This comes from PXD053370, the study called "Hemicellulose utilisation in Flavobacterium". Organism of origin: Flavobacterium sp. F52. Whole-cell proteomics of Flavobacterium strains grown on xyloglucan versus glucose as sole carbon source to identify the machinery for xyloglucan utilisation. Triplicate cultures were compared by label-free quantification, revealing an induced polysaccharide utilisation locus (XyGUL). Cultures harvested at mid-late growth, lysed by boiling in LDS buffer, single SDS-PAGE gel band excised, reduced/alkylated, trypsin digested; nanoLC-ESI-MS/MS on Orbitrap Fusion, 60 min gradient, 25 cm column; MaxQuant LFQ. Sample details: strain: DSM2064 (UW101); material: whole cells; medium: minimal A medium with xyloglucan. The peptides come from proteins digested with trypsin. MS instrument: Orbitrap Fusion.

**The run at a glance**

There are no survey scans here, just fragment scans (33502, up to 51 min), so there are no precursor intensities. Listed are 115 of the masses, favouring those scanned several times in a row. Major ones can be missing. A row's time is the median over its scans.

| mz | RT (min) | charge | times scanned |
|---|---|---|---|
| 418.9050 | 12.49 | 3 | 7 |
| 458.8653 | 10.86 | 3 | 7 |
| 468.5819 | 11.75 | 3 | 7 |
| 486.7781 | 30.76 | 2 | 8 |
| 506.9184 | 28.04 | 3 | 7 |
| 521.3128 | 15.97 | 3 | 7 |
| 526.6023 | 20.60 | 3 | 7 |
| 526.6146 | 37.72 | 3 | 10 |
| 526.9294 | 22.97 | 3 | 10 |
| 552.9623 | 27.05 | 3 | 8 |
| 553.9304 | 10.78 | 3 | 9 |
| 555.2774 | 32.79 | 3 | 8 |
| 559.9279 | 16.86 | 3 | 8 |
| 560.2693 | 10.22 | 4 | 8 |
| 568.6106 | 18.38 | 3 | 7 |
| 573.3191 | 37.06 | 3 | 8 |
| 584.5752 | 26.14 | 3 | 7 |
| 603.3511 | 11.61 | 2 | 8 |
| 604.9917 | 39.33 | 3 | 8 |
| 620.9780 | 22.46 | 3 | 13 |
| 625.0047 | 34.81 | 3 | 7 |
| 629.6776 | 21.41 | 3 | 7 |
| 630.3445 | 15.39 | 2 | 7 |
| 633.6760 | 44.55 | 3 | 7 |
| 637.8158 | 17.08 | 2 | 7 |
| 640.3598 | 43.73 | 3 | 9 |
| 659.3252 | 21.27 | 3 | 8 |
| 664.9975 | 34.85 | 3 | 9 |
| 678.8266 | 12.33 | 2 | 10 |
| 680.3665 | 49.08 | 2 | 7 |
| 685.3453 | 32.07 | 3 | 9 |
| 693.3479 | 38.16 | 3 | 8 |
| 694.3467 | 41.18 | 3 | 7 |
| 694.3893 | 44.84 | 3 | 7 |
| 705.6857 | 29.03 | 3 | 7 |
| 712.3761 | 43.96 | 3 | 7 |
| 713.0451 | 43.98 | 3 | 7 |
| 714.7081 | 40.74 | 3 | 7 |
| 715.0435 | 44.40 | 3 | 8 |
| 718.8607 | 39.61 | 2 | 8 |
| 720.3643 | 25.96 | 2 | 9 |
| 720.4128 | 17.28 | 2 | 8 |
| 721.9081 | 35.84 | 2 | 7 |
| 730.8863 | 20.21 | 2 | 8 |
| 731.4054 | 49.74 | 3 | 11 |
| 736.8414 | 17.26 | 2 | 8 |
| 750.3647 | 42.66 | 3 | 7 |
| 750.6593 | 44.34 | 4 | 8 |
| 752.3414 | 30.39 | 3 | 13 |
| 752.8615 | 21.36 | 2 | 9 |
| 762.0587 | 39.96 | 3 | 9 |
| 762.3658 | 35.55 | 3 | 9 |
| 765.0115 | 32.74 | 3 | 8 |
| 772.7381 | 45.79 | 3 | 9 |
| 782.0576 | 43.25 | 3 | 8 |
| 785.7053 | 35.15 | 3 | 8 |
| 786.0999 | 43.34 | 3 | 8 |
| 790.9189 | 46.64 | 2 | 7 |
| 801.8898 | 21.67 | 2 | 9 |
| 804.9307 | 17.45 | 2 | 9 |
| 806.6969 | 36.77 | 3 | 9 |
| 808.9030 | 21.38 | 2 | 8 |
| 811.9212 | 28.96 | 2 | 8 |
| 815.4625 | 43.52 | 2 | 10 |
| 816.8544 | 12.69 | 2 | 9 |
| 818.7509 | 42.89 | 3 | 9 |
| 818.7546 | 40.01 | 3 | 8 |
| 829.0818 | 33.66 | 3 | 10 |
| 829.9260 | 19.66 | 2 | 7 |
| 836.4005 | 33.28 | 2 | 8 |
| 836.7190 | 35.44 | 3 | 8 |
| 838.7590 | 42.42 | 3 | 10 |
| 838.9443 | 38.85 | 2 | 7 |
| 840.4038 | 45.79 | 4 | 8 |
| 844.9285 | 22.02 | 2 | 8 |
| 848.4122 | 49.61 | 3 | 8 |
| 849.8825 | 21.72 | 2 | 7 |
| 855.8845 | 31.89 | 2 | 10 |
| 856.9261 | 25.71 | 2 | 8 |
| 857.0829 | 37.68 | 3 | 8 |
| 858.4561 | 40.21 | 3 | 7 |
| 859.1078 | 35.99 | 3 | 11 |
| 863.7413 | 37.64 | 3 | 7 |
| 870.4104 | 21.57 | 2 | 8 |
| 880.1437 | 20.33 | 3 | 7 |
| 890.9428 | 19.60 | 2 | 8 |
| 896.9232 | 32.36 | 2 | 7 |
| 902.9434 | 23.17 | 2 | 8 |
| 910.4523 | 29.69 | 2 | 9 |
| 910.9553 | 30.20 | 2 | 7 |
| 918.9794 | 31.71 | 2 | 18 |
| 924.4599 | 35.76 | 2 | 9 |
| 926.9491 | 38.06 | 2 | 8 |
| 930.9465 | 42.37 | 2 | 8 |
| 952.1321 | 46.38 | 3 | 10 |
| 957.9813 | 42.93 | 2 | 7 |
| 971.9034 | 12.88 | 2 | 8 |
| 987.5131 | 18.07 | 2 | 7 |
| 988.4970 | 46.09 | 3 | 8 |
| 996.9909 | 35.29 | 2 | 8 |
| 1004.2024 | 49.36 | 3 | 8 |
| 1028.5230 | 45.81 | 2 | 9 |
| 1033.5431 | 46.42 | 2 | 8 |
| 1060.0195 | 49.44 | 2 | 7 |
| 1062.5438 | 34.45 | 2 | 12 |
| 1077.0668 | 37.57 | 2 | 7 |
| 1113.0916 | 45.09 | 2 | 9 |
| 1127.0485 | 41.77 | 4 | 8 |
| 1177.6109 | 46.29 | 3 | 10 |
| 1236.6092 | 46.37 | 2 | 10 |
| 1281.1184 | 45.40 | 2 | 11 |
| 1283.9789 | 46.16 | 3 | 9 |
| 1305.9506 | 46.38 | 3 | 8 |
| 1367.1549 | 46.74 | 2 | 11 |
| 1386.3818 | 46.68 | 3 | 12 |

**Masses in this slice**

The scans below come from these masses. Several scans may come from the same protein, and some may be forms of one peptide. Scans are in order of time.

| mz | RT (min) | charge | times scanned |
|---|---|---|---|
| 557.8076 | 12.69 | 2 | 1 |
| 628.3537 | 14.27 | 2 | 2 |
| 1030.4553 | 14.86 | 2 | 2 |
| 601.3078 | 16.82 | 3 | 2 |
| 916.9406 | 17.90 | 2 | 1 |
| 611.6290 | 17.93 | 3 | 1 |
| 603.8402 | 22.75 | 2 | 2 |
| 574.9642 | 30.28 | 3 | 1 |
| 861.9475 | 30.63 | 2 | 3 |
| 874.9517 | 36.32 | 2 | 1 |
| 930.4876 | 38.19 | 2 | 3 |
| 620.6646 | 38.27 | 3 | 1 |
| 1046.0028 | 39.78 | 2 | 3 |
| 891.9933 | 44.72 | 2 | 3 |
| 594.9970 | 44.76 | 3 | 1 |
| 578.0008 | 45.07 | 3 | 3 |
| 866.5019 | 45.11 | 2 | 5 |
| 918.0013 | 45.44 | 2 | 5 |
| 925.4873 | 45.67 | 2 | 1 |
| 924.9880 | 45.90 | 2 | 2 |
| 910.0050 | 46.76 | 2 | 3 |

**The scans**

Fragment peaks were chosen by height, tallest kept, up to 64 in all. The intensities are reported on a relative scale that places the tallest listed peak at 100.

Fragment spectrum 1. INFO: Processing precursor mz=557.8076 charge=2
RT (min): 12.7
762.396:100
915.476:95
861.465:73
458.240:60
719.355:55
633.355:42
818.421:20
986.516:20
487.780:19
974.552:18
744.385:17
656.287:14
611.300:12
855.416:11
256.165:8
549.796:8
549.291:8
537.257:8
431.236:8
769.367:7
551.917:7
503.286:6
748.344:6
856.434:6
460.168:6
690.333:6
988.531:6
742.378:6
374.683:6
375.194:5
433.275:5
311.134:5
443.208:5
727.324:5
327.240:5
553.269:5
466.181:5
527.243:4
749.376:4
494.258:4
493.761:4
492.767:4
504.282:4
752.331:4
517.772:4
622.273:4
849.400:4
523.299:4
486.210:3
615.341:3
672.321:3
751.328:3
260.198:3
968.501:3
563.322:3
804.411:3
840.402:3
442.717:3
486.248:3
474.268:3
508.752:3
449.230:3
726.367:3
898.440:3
Peaks accounted for: 260.198 y2; 503.286 y4; 719.355 y6; 818.421 y7; 915.476 y8; 458.240 y8²⁺; 986.516 y9; 493.761 y9²⁺; 726.367 b7; 855.416 b8; 968.501 b9; 486.248 y4-NH3; 898.440 y8-NH3; 449.230 y8-H2O²⁺; 549.291 precursor-NH3²⁺; 460.168 internal-SENE; 527.243 internal-PVSEN; 656.287 internal-PVSENE; 549.796 precursor-NH3²⁺ 13C
Leading candidate: KAPVSENELK (0.99)
From: Peptidase S8/S53 subtilisin kexin sedolisin (NU08_0788, A0A444W2W2, Flavobacterium anhuiense)

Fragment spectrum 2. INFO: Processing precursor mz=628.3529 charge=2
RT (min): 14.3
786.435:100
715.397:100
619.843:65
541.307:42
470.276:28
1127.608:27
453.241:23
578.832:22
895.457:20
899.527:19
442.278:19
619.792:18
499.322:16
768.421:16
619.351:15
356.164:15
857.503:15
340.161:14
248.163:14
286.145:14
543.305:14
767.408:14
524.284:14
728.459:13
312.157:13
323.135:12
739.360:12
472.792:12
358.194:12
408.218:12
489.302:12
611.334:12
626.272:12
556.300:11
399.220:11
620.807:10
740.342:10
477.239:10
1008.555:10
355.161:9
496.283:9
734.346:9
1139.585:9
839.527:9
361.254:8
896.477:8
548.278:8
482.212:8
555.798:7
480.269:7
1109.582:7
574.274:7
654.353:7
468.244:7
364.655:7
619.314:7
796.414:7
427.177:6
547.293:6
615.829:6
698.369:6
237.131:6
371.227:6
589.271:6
Peaks accounted for: 248.163 y2; 489.302 y4; 715.397 y6; 786.435 y7; 899.527 y8; 1127.608 y10; 470.276 b4; 541.307 b5; 767.408 b7; 895.457 b8; 1008.555 b9; 1109.582 b10; 698.369 y6-NH3; 768.421 y7-H2O; 555.798 y10-NH3²⁺; 340.161 b3-NH3; 453.241 b4-NH3; 524.284 b5-NH3; 442.278 a4; 619.351 precursor-H2O²⁺; 619.843 precursor-NH3²⁺; 355.161 internal-PEQ; 468.244 internal-PEQI
Leading candidate: KNNIAPEQITK (0.99)

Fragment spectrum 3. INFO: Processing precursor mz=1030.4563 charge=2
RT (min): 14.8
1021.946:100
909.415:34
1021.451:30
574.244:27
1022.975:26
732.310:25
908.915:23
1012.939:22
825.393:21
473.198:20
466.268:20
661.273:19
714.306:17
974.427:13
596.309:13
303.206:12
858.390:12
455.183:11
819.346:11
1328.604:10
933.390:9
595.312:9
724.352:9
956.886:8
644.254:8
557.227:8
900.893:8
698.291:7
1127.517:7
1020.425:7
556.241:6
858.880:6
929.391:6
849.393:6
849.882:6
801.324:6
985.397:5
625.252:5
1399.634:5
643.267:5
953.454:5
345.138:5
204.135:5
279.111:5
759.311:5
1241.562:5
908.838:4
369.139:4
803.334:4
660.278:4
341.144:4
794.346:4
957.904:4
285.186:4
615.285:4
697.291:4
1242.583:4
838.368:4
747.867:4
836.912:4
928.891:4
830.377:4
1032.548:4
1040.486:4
Peaks accounted for: 204.135 y2; 303.206 y3; 466.268 y4; 595.312 y5; 724.352 y6; 825.393 y7; 953.454 y8; 1040.486 y9; 1127.517 y10; 1241.562 y11; 1328.604 y12; 1399.634 y13; 794.346 y15²⁺; 858.390 y16²⁺; 908.915 y17²⁺; 345.138 b3; 473.198 b4; 574.244 b5; 661.273 b6; 732.310 b7; 819.346 b8; 933.390 b9; 1020.425 b10; 849.393 y16-H2O²⁺; 849.882 y16-NH3²⁺; 455.183 b4-H2O; 556.241 b5-H2O; 557.227 b5-NH3; 643.267 b6-H2O; 644.254 b6-NH3; 714.306 b7-H2O; 801.324 b8-H2O; 1021.451 precursor-H2O²⁺; 1021.946 precursor-NH3²⁺; 909.415 y17²⁺ 13C
Leading candidate: NETQTSASNSSQTEEYVGK (0.99)

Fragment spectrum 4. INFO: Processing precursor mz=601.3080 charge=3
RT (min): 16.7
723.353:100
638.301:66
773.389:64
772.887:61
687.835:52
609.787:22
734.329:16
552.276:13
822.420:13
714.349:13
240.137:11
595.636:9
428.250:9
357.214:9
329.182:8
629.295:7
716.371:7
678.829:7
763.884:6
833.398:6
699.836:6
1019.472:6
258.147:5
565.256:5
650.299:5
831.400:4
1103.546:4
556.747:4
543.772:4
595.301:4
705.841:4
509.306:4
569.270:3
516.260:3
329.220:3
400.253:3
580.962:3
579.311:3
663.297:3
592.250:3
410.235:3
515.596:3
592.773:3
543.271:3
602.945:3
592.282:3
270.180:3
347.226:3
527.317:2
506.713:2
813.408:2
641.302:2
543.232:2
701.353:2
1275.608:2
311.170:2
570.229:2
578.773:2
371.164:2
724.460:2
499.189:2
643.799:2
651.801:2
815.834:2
Peaks accounted for: 347.226 y3; 579.311 y5; 716.371 y6; 831.400 y7; 1103.546 y10; 552.276 y10²⁺; 609.787 y11²⁺; 1275.608 y12; 638.301 y12²⁺; 687.835 y13²⁺; 723.353 y14²⁺; 772.887 y15²⁺; 515.596 y15³⁺; 822.420 y16²⁺; 258.147 b3; 357.214 b4; 428.250 b5; 527.317 b6; 543.772 b12²⁺; 329.220 y3-H2O; 543.271 y10-H2O²⁺; 629.295 y12-H2O²⁺; 678.829 y13-H2O²⁺; 714.349 y14-H2O²⁺; 763.884 y15-H2O²⁺; 240.137 b3-H2O; 410.235 b5-H2O; 509.306 b6-H2O; 400.253 a5; 595.301 precursor-H2O³⁺; 595.636 precursor-NH3³⁺; 270.180 internal-VVA; 773.389 y15²⁺ 13C
Leading candidate: GTVVAVGN(+0.98)GSKDHTMTVK (0.99)

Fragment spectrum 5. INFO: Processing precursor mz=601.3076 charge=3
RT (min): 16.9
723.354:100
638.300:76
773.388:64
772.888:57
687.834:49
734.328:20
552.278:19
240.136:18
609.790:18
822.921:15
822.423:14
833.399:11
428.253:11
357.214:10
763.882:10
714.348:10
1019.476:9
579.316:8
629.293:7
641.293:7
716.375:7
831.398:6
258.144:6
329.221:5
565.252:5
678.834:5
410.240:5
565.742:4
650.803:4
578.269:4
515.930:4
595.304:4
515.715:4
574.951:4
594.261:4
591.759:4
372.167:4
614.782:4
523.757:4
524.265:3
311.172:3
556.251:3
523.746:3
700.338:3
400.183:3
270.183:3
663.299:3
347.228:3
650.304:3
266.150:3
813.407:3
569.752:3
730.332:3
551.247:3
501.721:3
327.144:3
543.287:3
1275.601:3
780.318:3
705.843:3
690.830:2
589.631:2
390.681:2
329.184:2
The same precursor as scan 4 and at about the same time. The peaks in common include scan 4's y10²⁺, y11²⁺, y12, y12²⁺, y13²⁺, y14²⁺, y15²⁺ and y16²⁺.
Peaks accounted for: 347.228 y3; 579.316 y5; 716.375 y6; 831.398 y7; 552.278 y10²⁺; 609.790 y11²⁺; 1275.601 y12; 638.300 y12²⁺; 687.834 y13²⁺; 723.354 y14²⁺; 772.888 y15²⁺; 822.423 y16²⁺; 258.144 b3; 357.214 b4; 428.253 b5; 329.221 y3-H2O; 629.293 y12-H2O²⁺; 678.834 y13-H2O²⁺; 714.348 y14-H2O²⁺; 763.882 y15-H2O²⁺; 240.136 b3-H2O; 410.240 b5-H2O; 595.304 precursor-H2O³⁺; 270.183 internal-VVA; 773.388 y15²⁺ 13C; 822.921 y16²⁺ 13C
Leading candidate: GTVVAVGN(+0.98)GSKDHTMTVK (0.98)

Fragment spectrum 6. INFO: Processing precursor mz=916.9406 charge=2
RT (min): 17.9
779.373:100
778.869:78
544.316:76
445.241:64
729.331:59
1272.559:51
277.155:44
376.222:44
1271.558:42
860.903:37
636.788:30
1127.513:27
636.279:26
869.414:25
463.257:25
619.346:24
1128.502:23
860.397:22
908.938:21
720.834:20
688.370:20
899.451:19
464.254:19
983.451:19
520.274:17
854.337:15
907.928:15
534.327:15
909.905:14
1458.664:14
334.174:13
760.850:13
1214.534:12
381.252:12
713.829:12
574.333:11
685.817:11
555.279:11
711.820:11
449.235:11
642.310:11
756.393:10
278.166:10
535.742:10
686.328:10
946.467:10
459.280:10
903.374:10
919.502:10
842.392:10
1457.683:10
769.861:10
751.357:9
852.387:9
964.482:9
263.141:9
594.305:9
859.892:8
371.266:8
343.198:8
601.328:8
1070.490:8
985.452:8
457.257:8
Peaks accounted for: 555.279 y5; 869.414 y8; 983.451 y9; 1070.490 y10; 535.742 y10²⁺; 1127.513 y11; 1214.534 y12; 1271.558 y13; 636.279 y13²⁺; 685.817 y14²⁺; 1457.683 y15; 729.331 y15²⁺; 778.869 y16²⁺; 860.397 y17²⁺; 277.155 b2; 376.222 b3; 463.257 b4; 619.346 b6; 964.482 b10; 343.198 y3-H2O; 852.387 y8-NH3; 720.834 y15-NH3²⁺; 769.861 y16-H2O²⁺; 445.241 b4-H2O; 544.316 b5-H2O; 601.328 b6-H2O; 688.370 b7-H2O; 946.467 b10-H2O; 907.928 precursor-H2O²⁺; 263.141 internal-YV; 779.373 y16²⁺ 13C; 860.903 y17²⁺ 13C; 1272.559 y13 13C
Leading candidate: IYVSVGSGSNNAEHGVDK (0.99)

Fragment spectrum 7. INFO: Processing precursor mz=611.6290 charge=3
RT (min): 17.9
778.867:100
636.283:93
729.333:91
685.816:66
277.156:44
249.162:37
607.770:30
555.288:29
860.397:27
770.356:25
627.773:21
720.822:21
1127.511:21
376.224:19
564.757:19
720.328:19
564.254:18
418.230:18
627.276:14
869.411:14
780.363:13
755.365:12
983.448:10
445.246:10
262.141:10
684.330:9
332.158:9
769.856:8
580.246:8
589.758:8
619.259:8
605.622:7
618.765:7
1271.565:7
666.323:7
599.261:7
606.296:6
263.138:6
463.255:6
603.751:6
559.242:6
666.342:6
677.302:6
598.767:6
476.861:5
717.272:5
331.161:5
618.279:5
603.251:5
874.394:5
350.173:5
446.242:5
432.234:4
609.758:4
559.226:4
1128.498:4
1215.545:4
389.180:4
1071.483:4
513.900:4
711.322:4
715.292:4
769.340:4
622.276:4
The same neutral mass as scan 6, at another charge and at about the same time. Shared peaks include scan 6's y9, y11, y13, y13²⁺, y14²⁺, y15²⁺, y16²⁺ and y17²⁺.
Peaks accounted for: 262.141 y2; 418.230 y4; 555.288 y5; 684.330 y6; 755.365 y7; 869.411 y8; 983.448 y9; 1127.511 y11; 564.254 y11²⁺; 607.770 y12²⁺; 1271.565 y13; 636.283 y13²⁺; 685.816 y14²⁺; 729.333 y15²⁺; 778.867 y16²⁺; 860.397 y17²⁺; 277.156 b2; 376.224 b3; 463.255 b4; 666.323 y6-H2O; 598.767 y12-H2O²⁺; 599.261 y12-NH3²⁺; 627.276 y13-H2O²⁺; 627.773 y13-NH3²⁺; 677.302 y14-NH3²⁺; 720.328 y15-H2O²⁺; 720.822 y15-NH3²⁺; 769.856 y16-H2O²⁺; 770.356 y16-NH3²⁺; 445.246 b4-H2O; 249.162 a2; 605.622 precursor-H2O³⁺; 263.138 internal-YV; 331.161 internal-SVGS; 332.158 internal-YVS-H2O; 350.173 internal-YVS; 564.757 y11²⁺ 13C
Leading candidate: IYVSVGSGSNNAEHGVDK (0.99)

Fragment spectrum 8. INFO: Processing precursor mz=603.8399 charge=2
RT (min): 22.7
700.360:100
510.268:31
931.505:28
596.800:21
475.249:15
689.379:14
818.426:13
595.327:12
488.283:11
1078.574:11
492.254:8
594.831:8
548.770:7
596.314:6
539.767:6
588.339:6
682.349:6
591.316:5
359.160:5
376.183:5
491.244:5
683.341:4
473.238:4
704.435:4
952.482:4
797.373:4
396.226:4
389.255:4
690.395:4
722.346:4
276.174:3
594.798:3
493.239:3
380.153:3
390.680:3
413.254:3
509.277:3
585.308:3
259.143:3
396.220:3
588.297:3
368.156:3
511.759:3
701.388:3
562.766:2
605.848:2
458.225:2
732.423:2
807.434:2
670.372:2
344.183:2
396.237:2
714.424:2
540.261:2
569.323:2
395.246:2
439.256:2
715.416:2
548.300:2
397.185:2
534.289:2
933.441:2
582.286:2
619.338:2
Peaks accounted for: 376.183 y3; 475.249 y4; 588.339 y5; 689.379 y6; 818.426 y7; 931.505 y8; 1078.574 y9; 276.174 b2; 389.255 b3; 619.338 b5; 732.423 b6; 359.160 y3-NH3; 458.225 y4-NH3; 259.143 b2-NH3; 714.424 b6-H2O; 715.416 b6-NH3; 704.435 a6; 594.831 precursor-H2O²⁺; 595.327 precursor-NH3²⁺; 344.183 internal-IET
Leading candidate: KFIETIVNDK (0.99)

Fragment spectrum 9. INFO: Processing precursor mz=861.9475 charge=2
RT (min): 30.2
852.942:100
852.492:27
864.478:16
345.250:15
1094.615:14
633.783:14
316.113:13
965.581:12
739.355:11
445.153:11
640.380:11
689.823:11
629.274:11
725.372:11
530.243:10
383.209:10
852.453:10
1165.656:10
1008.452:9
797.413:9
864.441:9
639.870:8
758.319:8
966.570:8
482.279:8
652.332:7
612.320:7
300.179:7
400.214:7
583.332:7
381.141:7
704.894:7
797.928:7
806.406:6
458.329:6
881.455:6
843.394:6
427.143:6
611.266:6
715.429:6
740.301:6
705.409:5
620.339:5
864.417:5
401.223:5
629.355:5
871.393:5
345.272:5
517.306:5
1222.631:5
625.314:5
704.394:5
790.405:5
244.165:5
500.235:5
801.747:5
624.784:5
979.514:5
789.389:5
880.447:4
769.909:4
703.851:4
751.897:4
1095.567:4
Peaks accounted for: 345.250 y3; 458.329 y4; 715.429 y6; 852.492 y7; 965.581 y8; 1094.615 y9; 1165.656 y10; 583.332 y10²⁺; 639.870 y11²⁺; 704.394 y12²⁺; 797.413 y14²⁺; 316.113 b3; 445.153 b4; 629.274 b6; 758.319 b7; 871.393 b8; 1008.452 b9; 689.823 b12²⁺; 739.355 b13²⁺; 427.143 b4-H2O; 611.266 b6-H2O; 740.301 b7-H2O; 624.784 b11-NH3²⁺; 852.942 precursor-H2O²⁺; 704.894 y12²⁺ 13C
Leading candidate: EGEELAELHEQIVVK (0.99)
From: Probable transaldolase (tal, A0A444W5G4, Flavobacterium anhuiense)

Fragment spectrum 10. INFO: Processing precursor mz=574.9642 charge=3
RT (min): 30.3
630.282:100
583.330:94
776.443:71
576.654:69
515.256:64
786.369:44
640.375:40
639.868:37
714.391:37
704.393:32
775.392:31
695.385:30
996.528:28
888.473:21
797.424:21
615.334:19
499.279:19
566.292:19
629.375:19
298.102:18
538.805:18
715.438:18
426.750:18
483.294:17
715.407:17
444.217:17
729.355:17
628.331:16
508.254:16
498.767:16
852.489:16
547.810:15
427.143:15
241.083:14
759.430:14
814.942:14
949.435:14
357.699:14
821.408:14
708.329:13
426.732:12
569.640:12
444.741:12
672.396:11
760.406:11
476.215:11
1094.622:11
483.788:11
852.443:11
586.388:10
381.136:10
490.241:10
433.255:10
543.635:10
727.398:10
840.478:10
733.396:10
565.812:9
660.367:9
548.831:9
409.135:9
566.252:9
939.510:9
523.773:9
The same neutral mass as scan 9, in a different charge state and at about the same time. Shared peaks include scan 9's y6, y7, y9, y10²⁺, y11²⁺, y12²⁺ and y14²⁺.
Peaks accounted for: 586.388 y5; 715.438 y6; 852.489 y7; 426.750 y7²⁺; 483.294 y8²⁺; 1094.622 y9; 547.810 y9²⁺; 583.330 y10²⁺; 639.868 y11²⁺; 704.393 y12²⁺; 797.424 y14²⁺; 538.805 y9-H2O²⁺; 695.385 y12-H2O²⁺; 760.406 y13-NH3²⁺; 298.102 b3-H2O; 427.143 b4-H2O; 640.375 y11²⁺ 13C
Leading candidate: EGEELAELHEQIVVK (0.99)
From: Probable transaldolase (tal, A0A444W5G4, Flavobacterium anhuiense)

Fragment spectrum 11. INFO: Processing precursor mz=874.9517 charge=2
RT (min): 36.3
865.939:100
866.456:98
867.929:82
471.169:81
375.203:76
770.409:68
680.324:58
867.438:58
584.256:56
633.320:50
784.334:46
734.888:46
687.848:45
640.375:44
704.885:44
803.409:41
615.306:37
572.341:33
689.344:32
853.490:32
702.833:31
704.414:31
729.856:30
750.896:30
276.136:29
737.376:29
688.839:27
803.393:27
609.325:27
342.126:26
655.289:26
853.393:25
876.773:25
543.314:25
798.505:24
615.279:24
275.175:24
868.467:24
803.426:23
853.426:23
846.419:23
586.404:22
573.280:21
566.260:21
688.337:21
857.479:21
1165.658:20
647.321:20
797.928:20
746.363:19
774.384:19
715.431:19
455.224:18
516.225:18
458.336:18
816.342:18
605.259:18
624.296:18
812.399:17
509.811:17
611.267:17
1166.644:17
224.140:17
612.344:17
Compared with scan 9, this peptide measures about 26.01 Da heavier. Shared peaks include scan 9's y4, y6 and y10. Moved by the same mass, divided by the ion's charge: scan 9's b3 to 342.126, b4 to 471.169, b6 to 655.289, b7 to 784.334, b12²⁺ to 702.833.
Peaks accounted for: 458.336 y4; 715.431 y6; 1165.658 y10; 342.126 b3; 471.169 b4; 584.256 b5; 655.289 b6; 784.334 b7; 702.833 b12²⁺; 865.939 precursor-H2O²⁺; 866.456 precursor-NH3²⁺
Leading candidate: (+26.02)-EGEELAELHEQIVVK (0.90)
From: Probable transaldolase (tal, A0A444W5G4, Flavobacterium anhuiense)

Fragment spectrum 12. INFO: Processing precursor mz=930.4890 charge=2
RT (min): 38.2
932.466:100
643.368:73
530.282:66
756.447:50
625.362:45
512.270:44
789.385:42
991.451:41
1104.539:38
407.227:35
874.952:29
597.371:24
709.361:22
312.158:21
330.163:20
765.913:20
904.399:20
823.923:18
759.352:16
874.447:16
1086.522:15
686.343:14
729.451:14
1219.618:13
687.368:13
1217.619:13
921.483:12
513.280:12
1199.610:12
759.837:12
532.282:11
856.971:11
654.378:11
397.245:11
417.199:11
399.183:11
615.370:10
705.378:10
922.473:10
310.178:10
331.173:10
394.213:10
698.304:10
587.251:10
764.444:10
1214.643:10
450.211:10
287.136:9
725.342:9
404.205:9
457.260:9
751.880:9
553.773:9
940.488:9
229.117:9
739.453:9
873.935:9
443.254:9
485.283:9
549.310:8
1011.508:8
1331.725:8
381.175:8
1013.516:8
Peaks accounted for: 310.178 y2; 407.227 y3; 789.385 y7; 904.399 y8; 991.451 y9; 1104.539 y10; 1217.619 y11; 709.361 y13²⁺; 765.913 y14²⁺; 873.935 y16²⁺; 330.163 b3; 443.254 b4; 530.282 b5; 643.368 b6; 756.447 b7; 1086.522 y10-H2O; 1199.610 y11-H2O; 312.158 b3-H2O; 512.270 b5-H2O; 625.362 b6-H2O; 615.370 a6; 921.483 precursor-H2O²⁺; 229.117 internal-DL; 417.199 internal-TDLS
Leading candidate: ITDLSLILSDGSTHPYK (0.99)

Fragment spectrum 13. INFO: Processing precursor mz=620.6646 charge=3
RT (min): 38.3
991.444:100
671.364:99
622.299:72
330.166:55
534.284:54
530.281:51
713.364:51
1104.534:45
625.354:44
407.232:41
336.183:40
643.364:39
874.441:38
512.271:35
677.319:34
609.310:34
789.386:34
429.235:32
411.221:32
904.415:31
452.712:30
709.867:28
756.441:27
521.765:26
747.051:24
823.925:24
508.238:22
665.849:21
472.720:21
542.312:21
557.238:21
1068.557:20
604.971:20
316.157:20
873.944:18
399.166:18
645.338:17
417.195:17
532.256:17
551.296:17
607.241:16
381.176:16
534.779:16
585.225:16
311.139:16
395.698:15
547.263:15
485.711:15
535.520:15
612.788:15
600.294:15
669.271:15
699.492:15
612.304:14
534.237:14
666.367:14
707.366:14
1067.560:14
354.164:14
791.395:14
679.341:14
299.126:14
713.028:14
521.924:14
The same neutral mass as scan 12, at another charge and at about the same time. Recurring here: scan 12's b6, b7, y3, y7, y8, y9, y10 and y16²⁺.
Peaks accounted for: 407.232 y3; 645.338 y5; 789.386 y7; 904.415 y8; 452.712 y8²⁺; 991.444 y9; 1104.534 y10; 609.310 y11²⁺; 665.849 y12²⁺; 873.944 y16²⁺; 330.166 b3; 530.281 b5; 643.364 b6; 756.441 b7; 512.271 b5-H2O; 625.354 b6-H2O; 417.195 internal-TDLS; 429.235 internal-DLSL
Leading candidate: ITDLSLILSDGSTHPYK (0.99)

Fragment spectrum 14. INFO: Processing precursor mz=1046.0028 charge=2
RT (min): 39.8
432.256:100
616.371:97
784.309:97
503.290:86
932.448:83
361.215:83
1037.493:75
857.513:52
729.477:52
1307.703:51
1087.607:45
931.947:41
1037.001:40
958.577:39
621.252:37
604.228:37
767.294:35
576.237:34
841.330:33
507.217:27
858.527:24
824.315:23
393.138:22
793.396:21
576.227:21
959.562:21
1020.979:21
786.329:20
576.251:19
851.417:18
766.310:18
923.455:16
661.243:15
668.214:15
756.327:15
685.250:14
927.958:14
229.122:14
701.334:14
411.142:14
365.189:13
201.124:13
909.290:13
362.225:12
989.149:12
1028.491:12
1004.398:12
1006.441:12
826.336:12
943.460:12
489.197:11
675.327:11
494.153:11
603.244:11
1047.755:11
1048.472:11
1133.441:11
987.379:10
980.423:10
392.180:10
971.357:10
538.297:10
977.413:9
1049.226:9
Peaks accounted for: 361.215 y3; 432.256 y4; 503.290 y5; 616.371 y6; 857.513 y8; 958.577 y9; 1087.607 y10; 1307.703 y12; 931.947 y16²⁺; 229.122 b2; 392.180 b3; 507.217 b4; 621.252 b5; 784.309 b6; 841.330 b7; 1004.398 b8; 1133.441 b9; 489.197 b4-H2O; 603.244 b5-H2O; 604.228 b5-NH3; 766.310 b6-H2O; 767.294 b6-NH3; 824.315 b7-NH3; 987.379 b8-NH3; 201.124 a2; 1037.001 precursor-H2O²⁺; 1037.493 precursor-NH3²⁺; 393.138 internal-YDN; 932.448 y16²⁺ 13C
Leading candidate: EVYDNYGYETQILAASVR (0.99)
From: Probable transaldolase (tal, A0A444W5G4, Flavobacterium anhuiense)

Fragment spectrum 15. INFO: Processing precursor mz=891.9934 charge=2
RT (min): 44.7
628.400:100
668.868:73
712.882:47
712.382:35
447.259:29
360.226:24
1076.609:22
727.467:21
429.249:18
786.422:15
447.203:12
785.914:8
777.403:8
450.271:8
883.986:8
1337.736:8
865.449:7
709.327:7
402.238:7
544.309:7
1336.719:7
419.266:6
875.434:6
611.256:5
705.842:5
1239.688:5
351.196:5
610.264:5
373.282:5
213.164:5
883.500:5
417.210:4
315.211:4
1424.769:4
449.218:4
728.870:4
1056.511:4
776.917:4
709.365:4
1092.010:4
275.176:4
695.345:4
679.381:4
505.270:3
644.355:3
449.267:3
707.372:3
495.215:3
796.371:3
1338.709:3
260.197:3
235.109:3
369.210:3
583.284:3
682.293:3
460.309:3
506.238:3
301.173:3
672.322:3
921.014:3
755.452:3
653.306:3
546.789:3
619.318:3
Peaks accounted for: 260.197 y2; 373.282 y3; 460.309 y4; 628.400 y6; 727.467 y7; 1076.609 y9; 1239.688 y10; 1336.719 y11; 668.868 y11²⁺; 712.382 y12²⁺; 785.914 y13²⁺; 360.226 b3; 447.259 b4; 544.309 b5; 707.372 b6; 1056.511 b8; 776.917 y13-H2O²⁺; 777.403 y13-NH3²⁺; 429.249 b4-H2O; 875.434 b7-H2O; 419.266 a4; 679.381 a6; 369.210 internal-PASI; 447.203 internal-PYW; 449.218 internal-WYV; 610.264 internal-PYWY; 709.327 internal-PYWYV; 712.882 y12²⁺ 13C; 786.422 y13²⁺ 13C
Leading candidate: IVFSPYWYVPASIIK (0.99)

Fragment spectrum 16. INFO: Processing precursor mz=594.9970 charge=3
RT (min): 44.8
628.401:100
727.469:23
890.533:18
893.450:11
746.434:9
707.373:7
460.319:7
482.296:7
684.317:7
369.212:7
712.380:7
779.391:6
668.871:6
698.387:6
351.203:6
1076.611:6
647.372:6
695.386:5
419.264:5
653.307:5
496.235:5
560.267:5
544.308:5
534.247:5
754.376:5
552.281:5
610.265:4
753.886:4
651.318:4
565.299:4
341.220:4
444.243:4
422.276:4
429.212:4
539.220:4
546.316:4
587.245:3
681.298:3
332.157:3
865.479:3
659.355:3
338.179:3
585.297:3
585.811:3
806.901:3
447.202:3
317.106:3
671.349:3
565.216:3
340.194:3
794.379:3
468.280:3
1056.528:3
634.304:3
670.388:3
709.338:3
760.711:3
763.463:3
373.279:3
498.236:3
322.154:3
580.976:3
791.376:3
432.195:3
Same neutral mass as scan 15, at another charge and at about the same time. Recurring here: scan 15's b8, y3, y4, y6, y7, y9, y11²⁺ and y12²⁺.
Peaks accounted for: 373.279 y3; 460.319 y4; 628.401 y6; 727.469 y7; 890.533 y8; 1076.611 y9; 668.871 y11²⁺; 712.380 y12²⁺; 544.308 b5; 707.373 b6; 893.450 b7; 1056.528 b8; 332.157 internal-FSP; 369.212 internal-PASI; 447.202 internal-PYW; 482.296 internal-PASII; 610.265 internal-PYWY
Leading candidate: IVFSPYWYVPASIIK (0.99)

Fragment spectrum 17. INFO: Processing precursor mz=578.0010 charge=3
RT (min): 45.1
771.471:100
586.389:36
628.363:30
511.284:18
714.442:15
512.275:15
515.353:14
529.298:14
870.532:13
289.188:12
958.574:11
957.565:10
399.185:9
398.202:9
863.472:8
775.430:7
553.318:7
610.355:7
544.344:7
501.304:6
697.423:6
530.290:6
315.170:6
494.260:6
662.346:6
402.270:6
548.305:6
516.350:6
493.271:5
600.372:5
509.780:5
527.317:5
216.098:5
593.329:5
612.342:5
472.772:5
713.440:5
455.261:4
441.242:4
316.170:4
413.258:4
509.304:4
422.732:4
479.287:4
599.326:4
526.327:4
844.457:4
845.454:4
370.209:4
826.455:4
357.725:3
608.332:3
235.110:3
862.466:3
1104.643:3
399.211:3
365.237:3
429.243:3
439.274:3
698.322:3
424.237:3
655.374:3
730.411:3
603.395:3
Peaks accounted for: 289.188 y3; 402.270 y4; 515.353 y5; 586.389 y6; 714.442 y7; 357.725 y7²⁺; 771.471 y8; 870.532 y9; 957.565 y10; 479.287 y10²⁺; 1104.643 y11; 216.098 b2; 315.170 b3; 529.298 b5; 628.363 b6; 775.430 b7; 862.466 b8; 697.423 y7-NH3; 398.202 b4-H2O; 399.185 b4-NH3; 511.284 b5-H2O; 512.275 b5-NH3; 610.355 b6-H2O; 844.457 b8-H2O; 845.454 b8-NH3; 501.304 a5; 600.372 a6; 370.209 internal-GQAI; 958.574 y10 13C
Leading candidate: TNVTLVFSVGQAILAAK (0.99)
From: Probable transaldolase (tal, A0A444W5G4, Flavobacterium anhuiense)

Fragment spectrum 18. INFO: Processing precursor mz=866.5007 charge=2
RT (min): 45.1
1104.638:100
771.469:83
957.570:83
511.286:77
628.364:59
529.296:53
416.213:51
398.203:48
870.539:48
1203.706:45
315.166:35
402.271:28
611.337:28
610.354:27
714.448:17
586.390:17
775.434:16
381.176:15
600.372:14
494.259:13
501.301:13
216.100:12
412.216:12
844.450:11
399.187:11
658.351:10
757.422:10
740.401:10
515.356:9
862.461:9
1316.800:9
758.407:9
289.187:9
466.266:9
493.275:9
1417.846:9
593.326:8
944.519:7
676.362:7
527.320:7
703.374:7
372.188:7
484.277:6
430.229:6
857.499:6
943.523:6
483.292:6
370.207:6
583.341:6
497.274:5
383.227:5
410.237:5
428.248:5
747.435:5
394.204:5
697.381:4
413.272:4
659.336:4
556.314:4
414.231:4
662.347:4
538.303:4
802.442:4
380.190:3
The same neutral mass as scan 17, at another charge and at about the same time. The peaks in common include that scan's y4, y5, y6, y7, y8, y9, y10 and y11.
Peaks accounted for: 289.187 y3; 402.271 y4; 515.356 y5; 586.390 y6; 714.448 y7; 771.469 y8; 870.539 y9; 957.570 y10; 1104.638 y11; 1203.706 y12; 1316.800 y13; 1417.846 y14; 216.100 b2; 315.166 b3; 416.213 b4; 529.296 b5; 628.364 b6; 775.434 b7; 862.461 b8; 398.203 b4-H2O; 399.187 b4-NH3; 511.286 b5-H2O; 610.354 b6-H2O; 611.337 b6-NH3; 757.422 b7-H2O; 758.407 b7-NH3; 844.450 b8-H2O; 943.523 b9-H2O; 501.301 a5; 600.372 a6; 747.435 a7; 857.499 precursor-H2O²⁺; 370.207 internal-GQAI; 372.188 internal-SVGQ; 413.272 internal-VTLV; 428.248 internal-NVTL; 944.519 b9-H2O 13C
Leading candidate: TNVTLVFSVGQAILAAK (0.99)
From: Probable transaldolase (tal, A0A444W5G4, Flavobacterium anhuiense)

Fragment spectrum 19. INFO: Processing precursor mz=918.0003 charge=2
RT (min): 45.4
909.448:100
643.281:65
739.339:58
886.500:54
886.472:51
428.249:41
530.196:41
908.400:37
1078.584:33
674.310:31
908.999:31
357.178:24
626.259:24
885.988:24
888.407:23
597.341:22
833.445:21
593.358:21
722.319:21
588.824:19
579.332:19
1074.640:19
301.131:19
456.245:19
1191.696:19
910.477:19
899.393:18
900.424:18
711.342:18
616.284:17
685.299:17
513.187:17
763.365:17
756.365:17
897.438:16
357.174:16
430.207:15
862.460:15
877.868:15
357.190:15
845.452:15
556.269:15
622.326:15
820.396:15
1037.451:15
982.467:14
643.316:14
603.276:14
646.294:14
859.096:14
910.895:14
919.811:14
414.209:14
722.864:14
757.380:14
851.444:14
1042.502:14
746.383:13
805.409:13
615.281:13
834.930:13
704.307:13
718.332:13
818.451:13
Peaks accounted for: 593.358 y5; 1074.640 y10; 357.178 b4; 456.245 b5; 603.276 b6; 428.249 a5; 908.999 precursor-H2O²⁺
Leading candidate: IGADVM(+15.99)TGPLSAIYGLLK (0.90)
From: Probable transaldolase (tal, A0A444W5G4, Flavobacterium anhuiense)
Probably mixed in: DNWNILPSLSYIGVSR (2+, m/z 917.48): 530.196 b4; 643.281 b5; 756.365 b6; 1078.584 y10

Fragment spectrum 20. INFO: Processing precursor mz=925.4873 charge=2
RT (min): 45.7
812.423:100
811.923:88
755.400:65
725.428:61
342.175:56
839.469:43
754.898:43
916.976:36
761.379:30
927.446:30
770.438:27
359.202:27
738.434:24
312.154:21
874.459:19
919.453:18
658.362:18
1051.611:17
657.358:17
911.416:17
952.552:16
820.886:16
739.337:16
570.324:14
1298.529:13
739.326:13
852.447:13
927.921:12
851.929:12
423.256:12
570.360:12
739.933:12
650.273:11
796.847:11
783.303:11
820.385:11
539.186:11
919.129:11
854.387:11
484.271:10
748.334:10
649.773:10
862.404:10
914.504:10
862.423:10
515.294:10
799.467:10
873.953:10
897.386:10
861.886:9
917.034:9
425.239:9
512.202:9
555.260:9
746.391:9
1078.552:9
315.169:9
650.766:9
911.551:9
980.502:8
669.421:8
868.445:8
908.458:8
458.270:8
Peaks accounted for: 423.256 y3; 570.324 y4; 657.358 y5; 770.438 y6; 754.898 y13²⁺; 811.923 y14²⁺; 342.175 b3; 739.337 b7; 746.391 y13-NH3²⁺; 916.976 precursor-NH3²⁺; 755.400 y13²⁺ 13C; 812.423 y14²⁺ 13C
Leading candidate: NINPDNADLILSFLYK (0.90)
Probably mixed in: IAEGILQTLIEVGPGIVK (2+, m/z 925.55): 484.271 b5; 570.360 y6; 669.421 y7; 911.551 y9

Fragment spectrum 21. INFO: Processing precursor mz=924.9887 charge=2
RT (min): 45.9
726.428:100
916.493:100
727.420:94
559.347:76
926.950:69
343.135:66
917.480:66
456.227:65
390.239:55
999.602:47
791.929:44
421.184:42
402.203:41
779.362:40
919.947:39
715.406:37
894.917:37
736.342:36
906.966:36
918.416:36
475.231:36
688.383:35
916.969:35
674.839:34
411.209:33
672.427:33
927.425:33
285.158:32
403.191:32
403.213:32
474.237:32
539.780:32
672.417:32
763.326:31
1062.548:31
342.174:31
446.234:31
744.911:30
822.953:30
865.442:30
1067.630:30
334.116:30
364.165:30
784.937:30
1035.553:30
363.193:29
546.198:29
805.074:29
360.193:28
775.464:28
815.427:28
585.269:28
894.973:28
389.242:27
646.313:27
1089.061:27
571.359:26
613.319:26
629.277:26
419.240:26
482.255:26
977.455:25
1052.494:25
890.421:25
Peaks accounted for: 389.242 y3; 559.347 y5; 672.427 y6; 999.602 y9; 688.383 y12²⁺; 744.911 y13²⁺; 474.237 b4; 822.953 y15-H2O²⁺; 343.135 b3-H2O; 456.227 b4-H2O; 916.493 precursor-NH3²⁺
Leading candidate: WSSIFNDDVLIGLIEK (0.90)

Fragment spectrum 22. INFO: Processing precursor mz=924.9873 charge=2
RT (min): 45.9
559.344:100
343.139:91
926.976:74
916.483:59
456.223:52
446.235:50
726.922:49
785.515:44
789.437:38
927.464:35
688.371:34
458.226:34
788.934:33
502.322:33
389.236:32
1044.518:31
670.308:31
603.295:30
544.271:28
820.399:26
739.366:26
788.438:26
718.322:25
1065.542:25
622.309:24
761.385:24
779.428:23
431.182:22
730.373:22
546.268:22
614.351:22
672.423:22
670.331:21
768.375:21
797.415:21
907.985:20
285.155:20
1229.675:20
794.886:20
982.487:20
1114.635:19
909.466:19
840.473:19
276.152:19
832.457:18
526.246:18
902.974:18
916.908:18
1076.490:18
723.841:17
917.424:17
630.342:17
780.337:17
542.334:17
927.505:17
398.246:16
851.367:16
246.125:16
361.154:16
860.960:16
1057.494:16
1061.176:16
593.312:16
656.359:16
The same precursor as scan 21 and at about the same time. The peaks in common include scan 21's y3, y5, y6 and y12²⁺.
Peaks accounted for: 276.152 y2; 389.236 y3; 502.322 y4; 559.344 y5; 672.423 y6; 785.515 y7; 1114.635 y10; 688.371 y12²⁺; 788.438 y14²⁺; 361.154 b3; 779.428 y14-H2O²⁺; 343.139 b3-H2O; 456.223 b4-H2O; 603.295 b5-H2O; 718.322 b6-NH3; 246.125 a2; 916.483 precursor-NH3²⁺; 788.934 y14²⁺ 13C; 789.437 y14²⁺ 13C2
Leading candidate: WSSIFNDDVLIGLIEK (0.99)

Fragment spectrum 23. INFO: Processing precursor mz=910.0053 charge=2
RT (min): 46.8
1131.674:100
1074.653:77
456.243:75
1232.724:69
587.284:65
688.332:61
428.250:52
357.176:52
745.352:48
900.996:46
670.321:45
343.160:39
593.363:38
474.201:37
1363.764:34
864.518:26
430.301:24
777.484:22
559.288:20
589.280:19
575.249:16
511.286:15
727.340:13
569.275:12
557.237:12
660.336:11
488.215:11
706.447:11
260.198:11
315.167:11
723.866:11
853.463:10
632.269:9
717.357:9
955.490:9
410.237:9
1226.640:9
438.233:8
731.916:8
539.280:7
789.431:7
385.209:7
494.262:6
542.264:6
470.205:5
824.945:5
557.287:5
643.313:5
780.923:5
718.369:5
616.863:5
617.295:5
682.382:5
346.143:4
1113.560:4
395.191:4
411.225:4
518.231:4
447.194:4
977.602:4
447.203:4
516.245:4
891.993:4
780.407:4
Against scan 19, this peptide measures about 15.99 Da lighter. Shared peaks include scan 19's b4, b5, y5 and y10. Moved by the same mass: scan 19's b6 to 587.284.
Peaks accounted for: 260.198 y2; 430.301 y4; 593.363 y5; 706.447 y6; 777.484 y7; 864.518 y8; 977.602 y9; 1074.653 y10; 1131.674 y11; 1232.724 y12; 616.863 y12²⁺; 1363.764 y13; 682.382 y13²⁺; 731.916 y14²⁺; 789.431 y15²⁺; 824.945 y16²⁺; 853.463 y17²⁺; 357.176 b4; 456.243 b5; 587.284 b6; 688.332 b7; 745.352 b8; 955.490 b10; 1113.560 b12; 1226.640 b13; 780.923 y15-NH3²⁺; 438.233 b5-H2O; 569.275 b6-H2O; 670.321 b7-H2O; 727.340 b8-H2O; 428.250 a5; 559.288 a6; 660.336 a7; 717.357 a8; 900.996 precursor-H2O²⁺; 343.160 internal-GADV; 346.143 internal-DVM
Leading candidate: IGADVMTGPLSAIYGLLK (0.99)
From: Probable transaldolase (tal, A0A444W5G4, Flavobacterium anhuiense)

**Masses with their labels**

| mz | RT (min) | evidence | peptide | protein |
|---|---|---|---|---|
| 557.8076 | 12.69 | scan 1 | KAPVSENELK | Peptidase S8/S53 subtilisin kexin sedolisin (A0A444W2W2) |
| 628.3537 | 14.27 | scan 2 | KNNIAPEQITK | - |
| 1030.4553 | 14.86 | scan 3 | NETQTSASNSSQTEEYVGK | - |
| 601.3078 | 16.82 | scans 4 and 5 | GTVVAVGN(+0.98)GSKDHTMTVK | - |
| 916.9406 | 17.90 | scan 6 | IYVSVGSGSNNAEHGVDK | - |
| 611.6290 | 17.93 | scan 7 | IYVSVGSGSNNAEHGVDK | - |
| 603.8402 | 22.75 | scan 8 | KFIETIVNDK | - |
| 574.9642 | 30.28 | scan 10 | EGEELAELHEQIVVK | tal |
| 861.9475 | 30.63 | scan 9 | EGEELAELHEQIVVK | tal |
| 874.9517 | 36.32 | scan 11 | (+26.02)-EGEELAELHEQIVVK | tal |
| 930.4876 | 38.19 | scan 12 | ITDLSLILSDGSTHPYK | - |
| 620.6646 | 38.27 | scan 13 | ITDLSLILSDGSTHPYK | - |
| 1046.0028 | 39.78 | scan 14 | EVYDNYGYETQILAASVR | tal |
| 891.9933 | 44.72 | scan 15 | IVFSPYWYVPASIIK | - |
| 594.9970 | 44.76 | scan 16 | IVFSPYWYVPASIIK | - |
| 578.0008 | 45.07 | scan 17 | TNVTLVFSVGQAILAAK | tal |
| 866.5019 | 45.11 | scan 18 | TNVTLVFSVGQAILAAK | tal |
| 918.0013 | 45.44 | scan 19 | IGADVM(+15.99)TGPLSAIYGLLK | tal |
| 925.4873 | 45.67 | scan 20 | NINPDNADLILSFLYK | - |
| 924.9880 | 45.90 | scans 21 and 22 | WSSIFNDDVLIGLIEK | - |
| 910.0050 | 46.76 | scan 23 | IGADVMTGPLSAIYGLLK | tal |

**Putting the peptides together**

- Scans 9, 10, 11, 14, 17, 18, 19 and 23: 4 peptides of Probable transaldolase (tal, A0A444W5G4, Flavobacterium anhuiense). These scans cover residues 73-87, 108-124, 153-170 and 181-198 of its 218 residues.